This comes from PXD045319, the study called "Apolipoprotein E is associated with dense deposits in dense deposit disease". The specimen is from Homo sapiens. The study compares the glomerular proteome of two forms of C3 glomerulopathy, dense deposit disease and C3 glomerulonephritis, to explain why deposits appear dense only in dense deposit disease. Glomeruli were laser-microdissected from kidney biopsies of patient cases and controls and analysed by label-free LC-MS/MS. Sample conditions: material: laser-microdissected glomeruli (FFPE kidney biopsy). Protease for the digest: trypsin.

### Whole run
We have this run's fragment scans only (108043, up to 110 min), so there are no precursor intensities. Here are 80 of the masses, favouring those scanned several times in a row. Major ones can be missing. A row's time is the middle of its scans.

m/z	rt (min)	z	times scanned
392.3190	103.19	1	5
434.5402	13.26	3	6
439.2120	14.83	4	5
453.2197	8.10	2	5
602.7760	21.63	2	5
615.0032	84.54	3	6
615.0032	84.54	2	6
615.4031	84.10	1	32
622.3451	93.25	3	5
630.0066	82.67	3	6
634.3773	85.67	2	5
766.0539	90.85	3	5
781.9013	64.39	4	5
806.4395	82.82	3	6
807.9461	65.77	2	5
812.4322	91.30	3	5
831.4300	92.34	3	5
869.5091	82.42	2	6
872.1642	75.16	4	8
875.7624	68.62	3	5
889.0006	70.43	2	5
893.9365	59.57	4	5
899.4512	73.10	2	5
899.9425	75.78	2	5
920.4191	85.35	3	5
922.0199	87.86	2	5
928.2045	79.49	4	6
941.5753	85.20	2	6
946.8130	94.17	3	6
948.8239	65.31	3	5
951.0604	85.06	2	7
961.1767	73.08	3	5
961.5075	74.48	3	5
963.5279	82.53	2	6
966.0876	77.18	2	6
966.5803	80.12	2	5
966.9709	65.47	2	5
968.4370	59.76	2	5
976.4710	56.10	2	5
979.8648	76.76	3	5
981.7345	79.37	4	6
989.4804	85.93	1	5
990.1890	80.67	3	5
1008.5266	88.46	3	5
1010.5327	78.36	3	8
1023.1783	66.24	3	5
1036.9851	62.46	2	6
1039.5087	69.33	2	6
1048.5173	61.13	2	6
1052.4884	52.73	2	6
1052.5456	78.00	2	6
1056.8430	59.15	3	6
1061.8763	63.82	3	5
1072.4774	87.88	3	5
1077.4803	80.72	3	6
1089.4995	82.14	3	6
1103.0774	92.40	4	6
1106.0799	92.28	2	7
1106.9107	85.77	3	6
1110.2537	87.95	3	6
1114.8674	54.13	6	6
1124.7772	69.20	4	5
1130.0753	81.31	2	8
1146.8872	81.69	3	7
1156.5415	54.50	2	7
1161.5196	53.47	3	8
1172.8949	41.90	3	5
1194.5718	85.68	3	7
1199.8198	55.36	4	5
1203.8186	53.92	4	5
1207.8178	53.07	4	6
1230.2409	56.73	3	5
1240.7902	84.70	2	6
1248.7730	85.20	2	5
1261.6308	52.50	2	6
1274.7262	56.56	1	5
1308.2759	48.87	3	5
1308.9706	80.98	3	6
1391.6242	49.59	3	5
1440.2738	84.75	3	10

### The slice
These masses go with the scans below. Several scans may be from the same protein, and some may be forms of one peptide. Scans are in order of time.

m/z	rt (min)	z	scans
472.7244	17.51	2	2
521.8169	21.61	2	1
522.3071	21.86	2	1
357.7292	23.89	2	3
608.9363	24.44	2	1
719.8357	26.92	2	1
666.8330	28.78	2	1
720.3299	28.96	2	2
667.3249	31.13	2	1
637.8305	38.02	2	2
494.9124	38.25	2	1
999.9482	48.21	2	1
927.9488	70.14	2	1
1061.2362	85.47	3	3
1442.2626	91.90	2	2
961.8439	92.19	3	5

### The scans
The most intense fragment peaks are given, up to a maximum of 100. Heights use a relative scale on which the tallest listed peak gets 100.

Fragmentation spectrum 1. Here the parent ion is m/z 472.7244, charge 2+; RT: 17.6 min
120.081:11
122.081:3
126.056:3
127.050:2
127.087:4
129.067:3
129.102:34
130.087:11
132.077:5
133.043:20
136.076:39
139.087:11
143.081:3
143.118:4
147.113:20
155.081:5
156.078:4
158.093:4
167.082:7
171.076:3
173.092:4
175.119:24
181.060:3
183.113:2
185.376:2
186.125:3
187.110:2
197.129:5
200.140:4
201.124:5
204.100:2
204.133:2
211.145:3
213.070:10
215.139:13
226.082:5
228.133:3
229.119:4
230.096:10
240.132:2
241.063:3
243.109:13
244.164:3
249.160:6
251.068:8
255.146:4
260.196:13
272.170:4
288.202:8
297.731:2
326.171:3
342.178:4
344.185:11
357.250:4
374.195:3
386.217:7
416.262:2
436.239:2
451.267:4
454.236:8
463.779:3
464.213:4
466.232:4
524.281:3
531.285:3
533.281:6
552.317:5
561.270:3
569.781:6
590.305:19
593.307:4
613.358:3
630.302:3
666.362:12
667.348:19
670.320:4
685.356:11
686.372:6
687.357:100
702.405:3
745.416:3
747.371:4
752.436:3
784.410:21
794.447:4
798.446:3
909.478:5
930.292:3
What each peak is:
ion	m/z
y7	687.357
y1	175.119
y8	784.410
a1	133.043
y6	590.305
imm. F	120.081
y7^2	344.185
a2	230.096
y4	386.217
y5	533.281
y2	272.170
prec-NH3^2	464.213
y1-NH3	158.093
y2-NH3	255.146
y7-NH3	670.320
Plausible peptides:
* C[+57.0215]PPGFGGPR - 99%

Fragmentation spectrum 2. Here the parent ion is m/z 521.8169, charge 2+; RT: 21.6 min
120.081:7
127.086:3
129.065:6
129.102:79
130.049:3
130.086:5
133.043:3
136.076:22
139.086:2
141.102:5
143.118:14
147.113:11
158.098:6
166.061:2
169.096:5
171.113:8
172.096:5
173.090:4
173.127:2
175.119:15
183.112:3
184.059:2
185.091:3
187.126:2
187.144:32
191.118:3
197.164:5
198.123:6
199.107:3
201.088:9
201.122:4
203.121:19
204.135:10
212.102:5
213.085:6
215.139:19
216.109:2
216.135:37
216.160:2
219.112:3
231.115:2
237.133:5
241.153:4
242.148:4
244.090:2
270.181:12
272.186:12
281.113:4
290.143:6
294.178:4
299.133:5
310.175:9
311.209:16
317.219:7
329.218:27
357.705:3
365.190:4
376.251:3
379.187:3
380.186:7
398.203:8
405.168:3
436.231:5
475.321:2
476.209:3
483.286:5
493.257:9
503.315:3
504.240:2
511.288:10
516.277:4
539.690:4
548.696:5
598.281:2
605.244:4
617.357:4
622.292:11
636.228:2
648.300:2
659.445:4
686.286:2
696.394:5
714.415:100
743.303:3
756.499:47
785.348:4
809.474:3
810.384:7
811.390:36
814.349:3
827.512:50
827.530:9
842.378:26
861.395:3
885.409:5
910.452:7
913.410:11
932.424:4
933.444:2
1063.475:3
What each peak is:
ion	m/z
y7	714.415
y1-H2O	129.102
y8	827.512
b2	216.135
b3	329.218
b3-H2O	311.209
internal VLG	270.181
y1	147.113
y2	204.135
internal PNSVL	511.288
internal PNSV	398.203
y3	317.219
b2-H2O	198.123
y7-H2O	696.394
y1-NH3	130.086
internal PNS	299.133
y6	617.357
y5	503.315
y7^2	357.705
b2-NH3	199.107
y8-H2O	809.474
Plausible peptides:
* SKLPNSVLGK - 99%

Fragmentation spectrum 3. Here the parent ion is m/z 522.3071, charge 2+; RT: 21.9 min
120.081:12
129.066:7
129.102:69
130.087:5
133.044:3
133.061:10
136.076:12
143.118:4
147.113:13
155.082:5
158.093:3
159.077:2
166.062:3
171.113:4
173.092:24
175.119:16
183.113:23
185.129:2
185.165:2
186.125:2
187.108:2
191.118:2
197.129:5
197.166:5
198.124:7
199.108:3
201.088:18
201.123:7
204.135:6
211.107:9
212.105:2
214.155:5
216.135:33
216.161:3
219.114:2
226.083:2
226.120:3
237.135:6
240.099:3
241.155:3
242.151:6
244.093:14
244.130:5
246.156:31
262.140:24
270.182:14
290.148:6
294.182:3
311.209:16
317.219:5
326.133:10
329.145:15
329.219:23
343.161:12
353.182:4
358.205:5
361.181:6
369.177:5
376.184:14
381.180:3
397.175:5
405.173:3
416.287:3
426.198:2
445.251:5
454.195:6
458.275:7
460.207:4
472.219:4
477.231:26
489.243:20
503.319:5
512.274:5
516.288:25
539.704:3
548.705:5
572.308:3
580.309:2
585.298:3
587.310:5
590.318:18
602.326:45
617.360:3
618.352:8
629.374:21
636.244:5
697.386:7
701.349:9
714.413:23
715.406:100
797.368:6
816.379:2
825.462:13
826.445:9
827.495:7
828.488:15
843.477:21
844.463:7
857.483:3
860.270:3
Against scan 2, the neutral mass is about 0.98 Da heavier. Recurring here: that scan's b2, b3, y1, y2, y3 and y5. Shifted by that mass, divided by the ion's charge: scan 2's y6 to 618.352, y7 to 715.406, y7^2 to 358.205, y8 to 828.488.
What each peak is:
ion	m/z
y7	715.406
y1-H2O	129.102
b2	216.135
b3	329.219
b3-H2O	311.209
y8	828.488
internal VLG	270.182
y1	147.113
y6	618.352
y7-H2O	697.386
b2-H2O	198.124
y2	204.135
y3	317.219
y1-NH3	130.087
y7^2	358.205
internal PN[+0.9840]SVL	512.274
y5	503.319
b2-NH3	199.108
y4	416.287
y2-H2O	186.125
y2-NH3	187.108
Plausible peptides:
* SKLPN[+0.9840]SVLGK - 98%

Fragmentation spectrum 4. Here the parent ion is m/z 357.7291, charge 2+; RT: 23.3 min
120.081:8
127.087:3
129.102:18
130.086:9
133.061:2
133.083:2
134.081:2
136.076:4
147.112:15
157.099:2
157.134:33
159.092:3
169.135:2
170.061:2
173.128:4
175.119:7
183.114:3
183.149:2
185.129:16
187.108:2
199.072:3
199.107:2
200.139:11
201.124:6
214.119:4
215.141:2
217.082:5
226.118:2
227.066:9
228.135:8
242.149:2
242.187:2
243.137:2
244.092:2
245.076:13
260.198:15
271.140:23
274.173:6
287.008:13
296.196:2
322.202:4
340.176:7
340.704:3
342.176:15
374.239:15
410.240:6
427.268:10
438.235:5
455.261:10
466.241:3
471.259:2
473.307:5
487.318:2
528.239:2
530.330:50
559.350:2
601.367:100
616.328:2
What each peak is:
ion	m/z
y6	601.367
y5	530.330
a2	157.134
internal GVN	271.140
y1-H2O	129.102
b2	185.129
y1	147.112
y2	260.198
y3	374.239
internal AGVN	342.176
internal NI-CO	200.139
b5	455.261
a5	427.268
y1-NH3	130.086
internal NI	228.135
b5-NH3	438.235
y4	473.307
internal VN	214.119
y2-H2O	242.187
internal GV	157.099
b3	242.149
Plausible peptides:
* IAGVNIK - 99%

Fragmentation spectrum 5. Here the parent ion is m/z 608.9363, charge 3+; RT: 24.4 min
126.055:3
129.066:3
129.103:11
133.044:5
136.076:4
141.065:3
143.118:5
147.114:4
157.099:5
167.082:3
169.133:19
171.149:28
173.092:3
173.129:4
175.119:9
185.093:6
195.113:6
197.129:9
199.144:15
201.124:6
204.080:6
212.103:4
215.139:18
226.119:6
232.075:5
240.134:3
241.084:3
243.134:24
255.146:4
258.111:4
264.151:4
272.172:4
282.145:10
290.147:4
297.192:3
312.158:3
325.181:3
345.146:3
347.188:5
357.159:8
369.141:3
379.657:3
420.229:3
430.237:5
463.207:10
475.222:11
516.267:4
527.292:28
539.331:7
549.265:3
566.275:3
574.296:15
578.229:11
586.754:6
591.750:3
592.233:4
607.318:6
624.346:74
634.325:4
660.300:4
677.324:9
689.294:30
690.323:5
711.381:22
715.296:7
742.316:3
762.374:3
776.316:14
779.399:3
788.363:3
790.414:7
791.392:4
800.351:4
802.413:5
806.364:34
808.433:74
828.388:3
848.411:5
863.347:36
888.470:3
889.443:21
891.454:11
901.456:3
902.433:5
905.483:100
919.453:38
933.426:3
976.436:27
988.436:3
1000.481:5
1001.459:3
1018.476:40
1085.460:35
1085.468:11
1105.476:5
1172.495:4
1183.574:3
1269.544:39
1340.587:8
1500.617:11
What each peak is:
ion	m/z
y11	1269.544
y9	1085.460
y13	1500.617
y5	578.229
y4	463.207
y1	175.119
y12	1340.587
y6	715.296
y10^2	586.754
b3	226.119
imm. C(cam)	133.044
y10	1172.495
y14^2	800.351
y7	828.388
b4	325.181
a4	297.192
b2	129.066
Plausible peptides:
* GAPVC[+57.0215]APSPC[+57.0215]LHDGAC[+57.0215]R - 90%
Probably co-isolated: KYQEQELPPSPPSAPR, charge 3, m/z 608.65; its peaks: y2 272.172, y5 527.292, b4 549.265, y6 624.346, b5 677.324, y7 711.381, b6 806.364, y8 808.433, y9 905.483, b7 919.453

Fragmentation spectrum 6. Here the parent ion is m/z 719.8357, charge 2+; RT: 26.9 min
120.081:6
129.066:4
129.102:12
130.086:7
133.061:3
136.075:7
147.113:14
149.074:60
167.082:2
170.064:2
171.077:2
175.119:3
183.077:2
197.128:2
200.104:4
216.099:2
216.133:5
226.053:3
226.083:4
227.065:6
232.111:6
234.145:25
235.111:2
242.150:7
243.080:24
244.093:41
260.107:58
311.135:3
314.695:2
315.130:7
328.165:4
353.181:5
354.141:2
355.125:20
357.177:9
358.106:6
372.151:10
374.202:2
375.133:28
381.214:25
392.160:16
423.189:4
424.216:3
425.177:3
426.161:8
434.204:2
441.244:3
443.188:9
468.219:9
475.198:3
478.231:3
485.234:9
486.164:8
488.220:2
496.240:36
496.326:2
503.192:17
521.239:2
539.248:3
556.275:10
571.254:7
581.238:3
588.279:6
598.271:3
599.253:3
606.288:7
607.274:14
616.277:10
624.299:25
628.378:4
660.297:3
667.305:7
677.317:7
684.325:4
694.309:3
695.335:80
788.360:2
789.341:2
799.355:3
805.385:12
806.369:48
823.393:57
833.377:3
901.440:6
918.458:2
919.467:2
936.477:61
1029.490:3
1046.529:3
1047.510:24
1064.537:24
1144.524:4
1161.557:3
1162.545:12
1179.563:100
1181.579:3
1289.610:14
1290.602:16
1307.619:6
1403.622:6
What each peak is:
ion	m/z
y10	1179.563
y6	695.335
y8	936.477
b2	260.107
y7	823.393
y7-NH3	806.369
internal QD	244.093
y4	496.240
b3	375.133
y5	624.299
y3	381.214
y2	234.145
y9-NH3	1047.510
y9	1064.537
b2-NH3	243.080
b4	503.192
y11-NH3	1290.602
y5-NH3	607.274
y1	147.113
y11-H2O	1289.610
y1-H2O	129.102
y7-H2O	805.385
y10-NH3	1162.545
b5	616.277
internal QDQ	372.151
internal QDQL	485.234
internal DQL	357.177
internal QAQD	443.188
b4-NH3	486.164
internal QL	242.150
y1-NH3	130.086
y5-H2O	606.288
internal AQD	315.130
y11	1307.619
a5	588.279
imm. F	120.081
b3-NH3	358.106
a2	232.111
y2-H2O	216.133
internal QA	200.104
y10-H2O	1161.557
b5-NH3	599.253
y9-H2O	1046.529
internal QLQA	441.244
b5-H2O	598.271
a4	475.198
y4-H2O	478.231
internal QD-CO	216.099
Plausible peptides:
* MQDQLQAQDFSK - 99%

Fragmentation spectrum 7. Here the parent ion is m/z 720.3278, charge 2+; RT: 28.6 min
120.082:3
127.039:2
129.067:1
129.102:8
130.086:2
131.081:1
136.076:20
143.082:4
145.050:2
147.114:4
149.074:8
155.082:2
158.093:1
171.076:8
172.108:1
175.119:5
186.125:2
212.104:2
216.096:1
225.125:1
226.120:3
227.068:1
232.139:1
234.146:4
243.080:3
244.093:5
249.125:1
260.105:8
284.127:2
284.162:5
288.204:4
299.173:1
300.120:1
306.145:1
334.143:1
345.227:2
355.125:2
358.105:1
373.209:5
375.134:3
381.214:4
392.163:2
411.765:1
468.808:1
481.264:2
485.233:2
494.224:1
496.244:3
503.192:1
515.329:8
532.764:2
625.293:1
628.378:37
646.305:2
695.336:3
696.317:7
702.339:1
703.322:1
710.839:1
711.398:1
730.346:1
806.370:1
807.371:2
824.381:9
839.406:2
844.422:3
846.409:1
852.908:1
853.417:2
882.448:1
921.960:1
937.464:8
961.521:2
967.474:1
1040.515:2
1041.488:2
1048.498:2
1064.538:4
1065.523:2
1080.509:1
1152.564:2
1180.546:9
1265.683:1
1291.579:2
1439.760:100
Compared with scan 6, this peptide measures about 0.98 Da heavier. The peaks in common include scan 6's b2, b3, b4, y1, y2, y3 and y4. Moved by the same mass: scan 6's y5 to 625.293, y6 to 696.317, y7 to 824.381, y8 to 937.464, y9 to 1065.523.
What each peak is:
ion	m/z
y7	824.381
y10	1180.546
y1-H2O	129.102
y8	937.464
b2	260.105
y6	696.317
y2	234.146
y3	381.214
y1	147.114
b2-NH3	243.080
y4	496.244
imm. F	120.082
b3	375.134
y9	1065.523
y9-NH3	1048.498
y11-NH3^2	646.305
y1-NH3	130.086
internal QDQL	485.233
y11-NH3	1291.579
y7-H2O	806.370
y5	625.293
b4	503.192
b3-NH3	358.105
Plausible peptides:
* MQDQLQAQ[+0.9840]DFSK - 75%
* MQDQLQ[+0.9840]AQDFSK - 20%
Same sequence; the site is what is uncertain.

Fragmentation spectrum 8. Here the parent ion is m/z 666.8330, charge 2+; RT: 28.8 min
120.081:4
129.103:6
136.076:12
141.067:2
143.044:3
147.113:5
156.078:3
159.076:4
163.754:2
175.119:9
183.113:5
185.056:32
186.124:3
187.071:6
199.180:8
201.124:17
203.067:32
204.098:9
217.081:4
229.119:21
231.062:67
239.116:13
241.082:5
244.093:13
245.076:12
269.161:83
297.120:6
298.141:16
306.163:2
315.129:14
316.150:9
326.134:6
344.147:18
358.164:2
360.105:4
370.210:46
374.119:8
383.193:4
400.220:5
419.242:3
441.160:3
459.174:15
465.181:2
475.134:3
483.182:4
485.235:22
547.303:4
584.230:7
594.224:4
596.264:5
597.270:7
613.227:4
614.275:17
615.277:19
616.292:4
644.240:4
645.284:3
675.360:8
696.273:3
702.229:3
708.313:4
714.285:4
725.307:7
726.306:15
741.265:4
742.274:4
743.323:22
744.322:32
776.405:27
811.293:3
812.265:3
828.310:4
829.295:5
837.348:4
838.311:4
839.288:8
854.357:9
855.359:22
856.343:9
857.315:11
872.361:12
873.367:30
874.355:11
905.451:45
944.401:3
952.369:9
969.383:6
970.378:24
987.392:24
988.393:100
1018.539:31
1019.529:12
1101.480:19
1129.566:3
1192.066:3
What each peak is:
ion	m/z
y7	905.451
y8	1018.539
y6	776.405
b3	315.129
y1	175.119
y5	675.360
b3-H2O	297.120
b2	187.071
y4	547.303
a2	159.076
y9-NH3	1129.566
y3	419.242
y2	306.163
Plausible peptides:
* ADQIETQQLMR - 90%
Probably co-isolated: DDLDEEEDTHL, charge 2, m/z 665.77; its peaks: b2 231.062, y2 269.161, b3 344.147, y3 370.210, b4 459.174, y4 485.235, y5 614.275, y6 743.323, y7 872.361, y8 987.392

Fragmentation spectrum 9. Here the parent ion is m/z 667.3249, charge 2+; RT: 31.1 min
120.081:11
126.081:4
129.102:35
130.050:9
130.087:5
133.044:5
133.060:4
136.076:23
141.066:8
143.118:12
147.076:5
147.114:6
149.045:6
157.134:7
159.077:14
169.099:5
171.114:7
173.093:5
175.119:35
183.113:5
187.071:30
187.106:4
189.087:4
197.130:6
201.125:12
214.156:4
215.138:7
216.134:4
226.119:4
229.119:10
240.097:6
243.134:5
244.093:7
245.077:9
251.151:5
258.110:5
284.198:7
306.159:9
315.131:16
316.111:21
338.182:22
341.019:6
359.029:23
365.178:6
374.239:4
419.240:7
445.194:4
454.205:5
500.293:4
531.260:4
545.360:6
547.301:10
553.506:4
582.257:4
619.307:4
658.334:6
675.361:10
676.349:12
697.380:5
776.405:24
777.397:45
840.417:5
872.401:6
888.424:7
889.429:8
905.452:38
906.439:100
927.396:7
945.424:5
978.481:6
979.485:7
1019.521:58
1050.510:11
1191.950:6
Relative to scan 8, this peptide measures about 0.98 Da heavier. The peaks in common include scan 8's b2, b3, y1, y2, y3 and y4. Shifted by that mass: that scan's y5 to 676.349, y6 to 777.397, y7 to 906.439, y8 to 1019.521.
What each peak is:
ion	m/z
y7	906.439
y8	1019.521
y6	777.397
y1	175.119
b2	187.071
b3	315.131
a2	159.077
y5	676.349
y4	547.301
y2	306.159
y7-H2O 13C	889.429
y7-H2O	888.424
y3	419.240
Plausible peptides:
* ADQIETQ[+0.9840]QLMR - 90%
* ADQIETQQ[+0.9840]LMR - 5%
Same sequence; the site is what is uncertain.

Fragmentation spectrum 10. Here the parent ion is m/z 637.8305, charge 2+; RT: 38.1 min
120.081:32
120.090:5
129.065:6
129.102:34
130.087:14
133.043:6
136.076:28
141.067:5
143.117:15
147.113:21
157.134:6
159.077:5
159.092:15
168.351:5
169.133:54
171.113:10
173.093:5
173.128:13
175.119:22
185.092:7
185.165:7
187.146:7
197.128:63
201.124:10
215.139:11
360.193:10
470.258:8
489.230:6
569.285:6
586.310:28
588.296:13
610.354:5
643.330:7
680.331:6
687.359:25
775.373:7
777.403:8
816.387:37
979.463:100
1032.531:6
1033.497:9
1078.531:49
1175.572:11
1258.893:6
What each peak is:
ion	m/z
y8	979.463
b2	197.128
a2	169.133
y9	1078.531
y7	816.387
y5	586.310
imm. Y	136.076
y6	687.359
y1	175.119
imm. W	159.092
b5	588.296
y10	1175.572
internal PVY	360.193
internal PVYE	489.230
internal AG	129.065
y5-NH3	569.285
Plausible peptides:
* VPVYETPAGWR - 99%

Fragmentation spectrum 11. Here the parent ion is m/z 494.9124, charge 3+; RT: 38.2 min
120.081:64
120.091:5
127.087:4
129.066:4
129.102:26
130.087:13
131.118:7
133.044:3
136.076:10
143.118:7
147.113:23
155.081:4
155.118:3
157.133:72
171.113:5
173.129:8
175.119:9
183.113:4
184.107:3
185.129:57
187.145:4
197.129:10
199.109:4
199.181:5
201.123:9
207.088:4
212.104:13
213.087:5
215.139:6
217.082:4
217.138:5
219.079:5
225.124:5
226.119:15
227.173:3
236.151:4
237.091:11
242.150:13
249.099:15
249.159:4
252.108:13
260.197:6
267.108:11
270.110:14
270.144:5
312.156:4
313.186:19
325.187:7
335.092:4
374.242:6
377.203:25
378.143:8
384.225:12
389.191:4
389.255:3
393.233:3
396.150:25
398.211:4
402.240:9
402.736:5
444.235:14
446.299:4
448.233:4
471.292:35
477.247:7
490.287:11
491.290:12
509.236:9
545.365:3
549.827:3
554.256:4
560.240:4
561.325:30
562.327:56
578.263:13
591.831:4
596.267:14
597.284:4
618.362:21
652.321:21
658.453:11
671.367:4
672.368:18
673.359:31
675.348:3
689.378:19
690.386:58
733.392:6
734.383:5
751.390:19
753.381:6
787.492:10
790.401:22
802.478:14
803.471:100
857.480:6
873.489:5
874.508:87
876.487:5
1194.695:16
What each peak is:
ion	m/z
imm. F	120.081
y4	471.292
y1-H2O	129.102
b3	396.150
y1	147.113
y7	790.401
y5	618.362
b2-H2O	249.099
b5	596.267
internal PGD	270.110
y8^2	444.235
y1-NH3	130.087
b5-H2O	578.263
b2	267.108
b4	509.236
b3-H2O	378.143
internal PNL	325.187
y3	374.242
y6	733.392
y2	260.197
y4^2	236.151
Plausible peptides:
* EHQ[+0.9840]ISPGDFPNLK - 99%

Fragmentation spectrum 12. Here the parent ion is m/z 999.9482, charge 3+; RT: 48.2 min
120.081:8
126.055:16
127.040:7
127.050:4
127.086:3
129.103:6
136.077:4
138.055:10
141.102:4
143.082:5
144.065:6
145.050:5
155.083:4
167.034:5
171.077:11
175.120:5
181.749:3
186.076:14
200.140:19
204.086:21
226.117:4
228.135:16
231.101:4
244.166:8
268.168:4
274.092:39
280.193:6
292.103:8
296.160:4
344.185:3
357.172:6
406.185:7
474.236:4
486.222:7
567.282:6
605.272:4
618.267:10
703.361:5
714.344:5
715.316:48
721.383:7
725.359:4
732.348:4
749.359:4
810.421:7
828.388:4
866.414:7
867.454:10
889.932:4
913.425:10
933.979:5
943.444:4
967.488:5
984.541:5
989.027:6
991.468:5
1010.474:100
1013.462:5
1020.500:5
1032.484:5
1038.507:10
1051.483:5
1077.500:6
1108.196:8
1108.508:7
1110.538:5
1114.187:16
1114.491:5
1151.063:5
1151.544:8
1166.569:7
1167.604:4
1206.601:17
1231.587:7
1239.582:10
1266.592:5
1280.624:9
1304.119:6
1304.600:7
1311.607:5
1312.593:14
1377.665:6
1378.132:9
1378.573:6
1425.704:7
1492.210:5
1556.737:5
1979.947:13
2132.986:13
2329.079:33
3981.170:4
What each peak is: nothing assigned
Plausible peptides: no confident match

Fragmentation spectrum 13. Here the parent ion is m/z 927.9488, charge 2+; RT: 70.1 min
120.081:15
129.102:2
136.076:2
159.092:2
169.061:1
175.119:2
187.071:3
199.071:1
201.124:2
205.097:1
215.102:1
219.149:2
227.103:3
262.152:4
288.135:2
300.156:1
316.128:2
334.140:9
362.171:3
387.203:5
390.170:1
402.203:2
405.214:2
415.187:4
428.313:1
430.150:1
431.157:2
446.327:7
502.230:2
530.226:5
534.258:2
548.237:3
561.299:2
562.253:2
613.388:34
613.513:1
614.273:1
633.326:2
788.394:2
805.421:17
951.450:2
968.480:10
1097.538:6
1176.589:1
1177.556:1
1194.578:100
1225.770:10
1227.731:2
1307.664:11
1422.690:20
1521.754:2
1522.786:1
What each peak is:
ion	m/z
y10	1194.578
y12	1422.690
y7	805.421
imm. F	120.081
y11	1307.664
y8	968.480
b3	334.140
b5-H2O	530.226
y2	262.152
b2	187.071
internal FVD	362.171
b5	548.237
internal PE	227.103
y1	175.119
y7-NH3	788.394
y13	1521.754
imm. Y	136.076
b3-H2O	316.128
y8-NH3	951.450
y5	561.299
internal VD	215.102
internal GLE	300.156
b2-H2O	169.061
y10-NH3	1177.556
internal GF	205.097
internal PEY	390.170
Plausible peptides:
* EGFVDLPEYPFGLESR - 99%

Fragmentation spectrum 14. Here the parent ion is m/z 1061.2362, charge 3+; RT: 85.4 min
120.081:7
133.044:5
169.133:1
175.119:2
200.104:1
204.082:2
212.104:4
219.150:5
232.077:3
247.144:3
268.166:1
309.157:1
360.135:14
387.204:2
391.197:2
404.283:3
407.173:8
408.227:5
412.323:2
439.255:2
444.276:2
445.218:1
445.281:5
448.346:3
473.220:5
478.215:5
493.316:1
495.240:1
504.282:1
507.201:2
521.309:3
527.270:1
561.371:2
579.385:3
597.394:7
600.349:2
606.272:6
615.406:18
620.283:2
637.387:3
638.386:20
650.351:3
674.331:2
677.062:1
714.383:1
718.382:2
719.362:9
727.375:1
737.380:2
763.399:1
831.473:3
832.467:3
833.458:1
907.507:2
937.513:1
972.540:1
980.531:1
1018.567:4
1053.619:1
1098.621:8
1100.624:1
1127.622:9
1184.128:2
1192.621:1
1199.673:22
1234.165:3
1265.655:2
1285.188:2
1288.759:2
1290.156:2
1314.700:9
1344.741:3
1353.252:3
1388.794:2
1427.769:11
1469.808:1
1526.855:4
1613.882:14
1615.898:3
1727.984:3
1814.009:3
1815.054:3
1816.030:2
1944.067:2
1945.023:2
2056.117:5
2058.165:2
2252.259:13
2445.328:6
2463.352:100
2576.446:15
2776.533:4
What each peak is:
ion	m/z
y23	2463.352
y11	1199.673
y24	2576.446
y15	1613.882
internal C[+57.0215]AQ	360.135
y21	2252.259
y13	1427.769
b6	719.362
y12	1314.700
y10	1098.621
b3	407.173
imm. F	120.081
y23-H2O	2445.328
b5	606.272
y3	445.281
a2	219.150
internal C[+57.0215]AQL	473.220
b4	478.215
imm. C(cam)	133.044
internal PNPV	408.227
y19	2056.117
internal PN	212.104
y14	1526.855
internal C[+57.0215]A	232.077
b2	247.144
internal PNPVLE	650.351
y17	1814.009
internal PNPVL	521.309
y7	831.473
y1	175.119
internal PVLE	439.255
y11^2	600.349
y6	718.382
y17^2	907.507
internal C[+57.0215]A-CO	204.082
internal AQ	200.104
y13^2	714.383
internal PNP	309.157
internal PGI	268.166
Plausible peptides:
* FVC[+57.0215]AQLPNPVLESISVIDTPGILSGEK[+14.0157]QR - 85%

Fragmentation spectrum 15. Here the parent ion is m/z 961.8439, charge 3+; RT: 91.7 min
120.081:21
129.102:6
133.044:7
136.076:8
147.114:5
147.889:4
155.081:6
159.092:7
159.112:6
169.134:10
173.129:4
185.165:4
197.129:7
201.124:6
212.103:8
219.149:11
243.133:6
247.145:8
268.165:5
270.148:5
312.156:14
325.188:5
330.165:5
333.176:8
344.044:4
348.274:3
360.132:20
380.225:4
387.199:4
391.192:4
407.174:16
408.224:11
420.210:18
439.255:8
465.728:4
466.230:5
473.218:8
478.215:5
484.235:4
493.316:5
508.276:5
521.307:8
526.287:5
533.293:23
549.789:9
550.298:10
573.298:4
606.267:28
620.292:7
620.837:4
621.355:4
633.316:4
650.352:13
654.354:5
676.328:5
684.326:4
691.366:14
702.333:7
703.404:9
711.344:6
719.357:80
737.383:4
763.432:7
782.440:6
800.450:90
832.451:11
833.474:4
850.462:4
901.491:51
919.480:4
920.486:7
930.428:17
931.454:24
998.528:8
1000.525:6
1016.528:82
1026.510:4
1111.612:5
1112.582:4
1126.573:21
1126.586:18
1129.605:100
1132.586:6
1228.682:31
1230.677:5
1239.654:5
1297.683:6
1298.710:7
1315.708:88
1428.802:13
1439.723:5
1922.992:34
Relative to scan 14, the neutral mass is about 298.18 Da lighter. Recurring here: that scan's b2, b3, b4, b5 and b6. Moved by the same mass: that scan's y6 to 420.210 (y4 here), y7 to 533.293 (y5 here), y10 to 800.450 (y8 here), y11 to 901.491 (y9 here), y12 to 1016.528 (y10 here).
What each peak is:
ion	m/z
y11	1129.605
y8	800.450
y13	1315.708
y10	1016.528
b6	719.357
y9	901.491
y12	1228.682
b5	606.267
y5	533.293
b10	1126.573
imm. F	120.081
internal C[+57.0215]AQ	360.132
y4	420.210
b3	407.174
internal LES-H2O	312.156
y14	1428.802
internal PNPVLE	650.352
a2	219.149
internal PNPV	408.224
internal PV-CO	169.134
y7	703.404
internal PN	212.103
internal PVLE	439.255
b2	247.145
y3	333.176
internal PNPVL	521.307
internal C[+57.0215]AQL	473.218
y10-H2O	998.528
y18-NH3^2	920.486
b6-NH3	702.333
internal PV	197.129
imm. C(cam)	133.044
internal SI	201.124
y13-H2O	1297.683
y8-H2O	782.440
y1-H2O	129.102
internal PG	155.081
internal LE	243.133
y1	147.114
internal PVLES	526.287
y11-H2O	1111.612
internal PGI	268.165
b4	478.215
y24-NH3^2	1230.677
internal LES	330.165
b11	1239.654
internal LPN	325.188
y11-NH3	1112.582
internal SI-CO	173.129
Plausible peptides:
* FVC[+57.0215]AQLPNPVLESISVIDTPGILSGEK - 99%

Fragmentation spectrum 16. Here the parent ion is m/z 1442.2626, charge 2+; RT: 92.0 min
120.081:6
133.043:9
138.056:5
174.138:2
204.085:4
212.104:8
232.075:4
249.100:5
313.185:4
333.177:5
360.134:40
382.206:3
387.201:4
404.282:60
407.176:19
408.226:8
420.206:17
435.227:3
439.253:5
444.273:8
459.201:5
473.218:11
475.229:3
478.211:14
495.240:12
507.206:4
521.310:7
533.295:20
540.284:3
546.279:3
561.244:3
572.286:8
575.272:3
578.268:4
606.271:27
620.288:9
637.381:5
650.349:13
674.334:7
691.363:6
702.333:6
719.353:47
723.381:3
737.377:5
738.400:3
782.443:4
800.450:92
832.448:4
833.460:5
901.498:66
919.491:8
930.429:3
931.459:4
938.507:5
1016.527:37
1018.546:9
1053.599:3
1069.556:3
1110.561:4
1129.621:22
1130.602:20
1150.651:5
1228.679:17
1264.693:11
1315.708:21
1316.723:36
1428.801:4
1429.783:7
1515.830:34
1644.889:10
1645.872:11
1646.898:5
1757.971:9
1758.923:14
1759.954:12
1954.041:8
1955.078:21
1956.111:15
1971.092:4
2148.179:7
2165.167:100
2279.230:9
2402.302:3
The same neutral mass as scan 15, in a different charge state and at about the same time. Shared peaks include scan 15's y5, y8, y9, y10, y11, y12, y13 and y14.
What each peak is:
ion	m/z
y21	2165.167
y8	800.450
y9	901.498
b6	719.353
internal C[+57.0215]AQ	360.134
y10	1016.527
y15	1515.830
b5	606.271
y11	1129.621
y13	1315.708
y5	533.295
b3	407.176
y4	420.206
y12	1228.679
b4	478.211
internal PNPVLE	650.349
internal C[+57.0215]AQL	473.218
y16	1644.889
imm. C(cam)	133.043
y17	1757.971
internal PNPV	408.226
internal PN	212.104
internal PNPVL	521.310
a6	691.363
imm. F	120.081
b6-NH3	702.333
y3	333.177
internal VC[+57.0215]AQ	459.201
internal PVLE	439.253
y8-H2O	782.443
internal C[+57.0215]A	232.075
y14	1428.801
internal AQL	313.185
Plausible peptides:
* FVC[+57.0215]AQLPNPVLESISVIDTPGILSGEK - 99%

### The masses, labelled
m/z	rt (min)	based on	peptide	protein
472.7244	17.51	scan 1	C[+57.0215]PPGFGGPR	CRB2
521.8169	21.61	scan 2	SKLPNSVLGK	EHD3 (or a close relative)
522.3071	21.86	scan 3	SKLPN[+0.9840]SVLGK	EHD3 (or a close relative)
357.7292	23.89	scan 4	IAGVNIK	CFHR5
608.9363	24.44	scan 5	GAPVC[+57.0215]APSPC[+57.0215]LHDGAC[+57.0215]R	CRB2
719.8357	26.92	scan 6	MQDQLQAQDFSK	EHD3
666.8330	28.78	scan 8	ADQIETQQLMR	EHD3 (or a close relative)
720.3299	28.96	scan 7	MQDQLQAQ[+0.9840]DFSK (site uncertain)	EHD3
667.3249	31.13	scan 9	ADQIETQ[+0.9840]QLMR (site uncertain)	EHD3 (or a close relative)
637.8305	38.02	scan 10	VPVYETPAGWR	PGM5
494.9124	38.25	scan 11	EHQ[+0.9840]ISPGDFPNLK	EHD3
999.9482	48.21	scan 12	unknown	-
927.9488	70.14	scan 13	EGFVDLPEYPFGLESR	BHMT2
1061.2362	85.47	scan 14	FVC[+57.0215]AQLPNPVLESISVIDTPGILSGEK[+14.0157]QR	EHD3
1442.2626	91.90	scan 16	FVC[+57.0215]AQLPNPVLESISVIDTPGILSGEK	EHD3
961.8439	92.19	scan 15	FVC[+57.0215]AQLPNPVLESISVIDTPGILSGEK	EHD3

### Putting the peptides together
- Scans 1 and 5: 2 peptides of Protein crumbs homolog 2 (CRB2, Q5IJ48). These scans cover residues 1056-1072 and 1120-1128 of its 1285 residues.
- Scans 2, 3, 6, 7, 8, 9, 11, 14, 15 and 16: 6 peptides of EH domain-containing protein 3 (EHD3, Q9NZN3). These scans cover residues 136-164, 221-231, 345-357, 359-370 and 474-483 of its 535 residues. 2 of the peptides could also come from a close relative.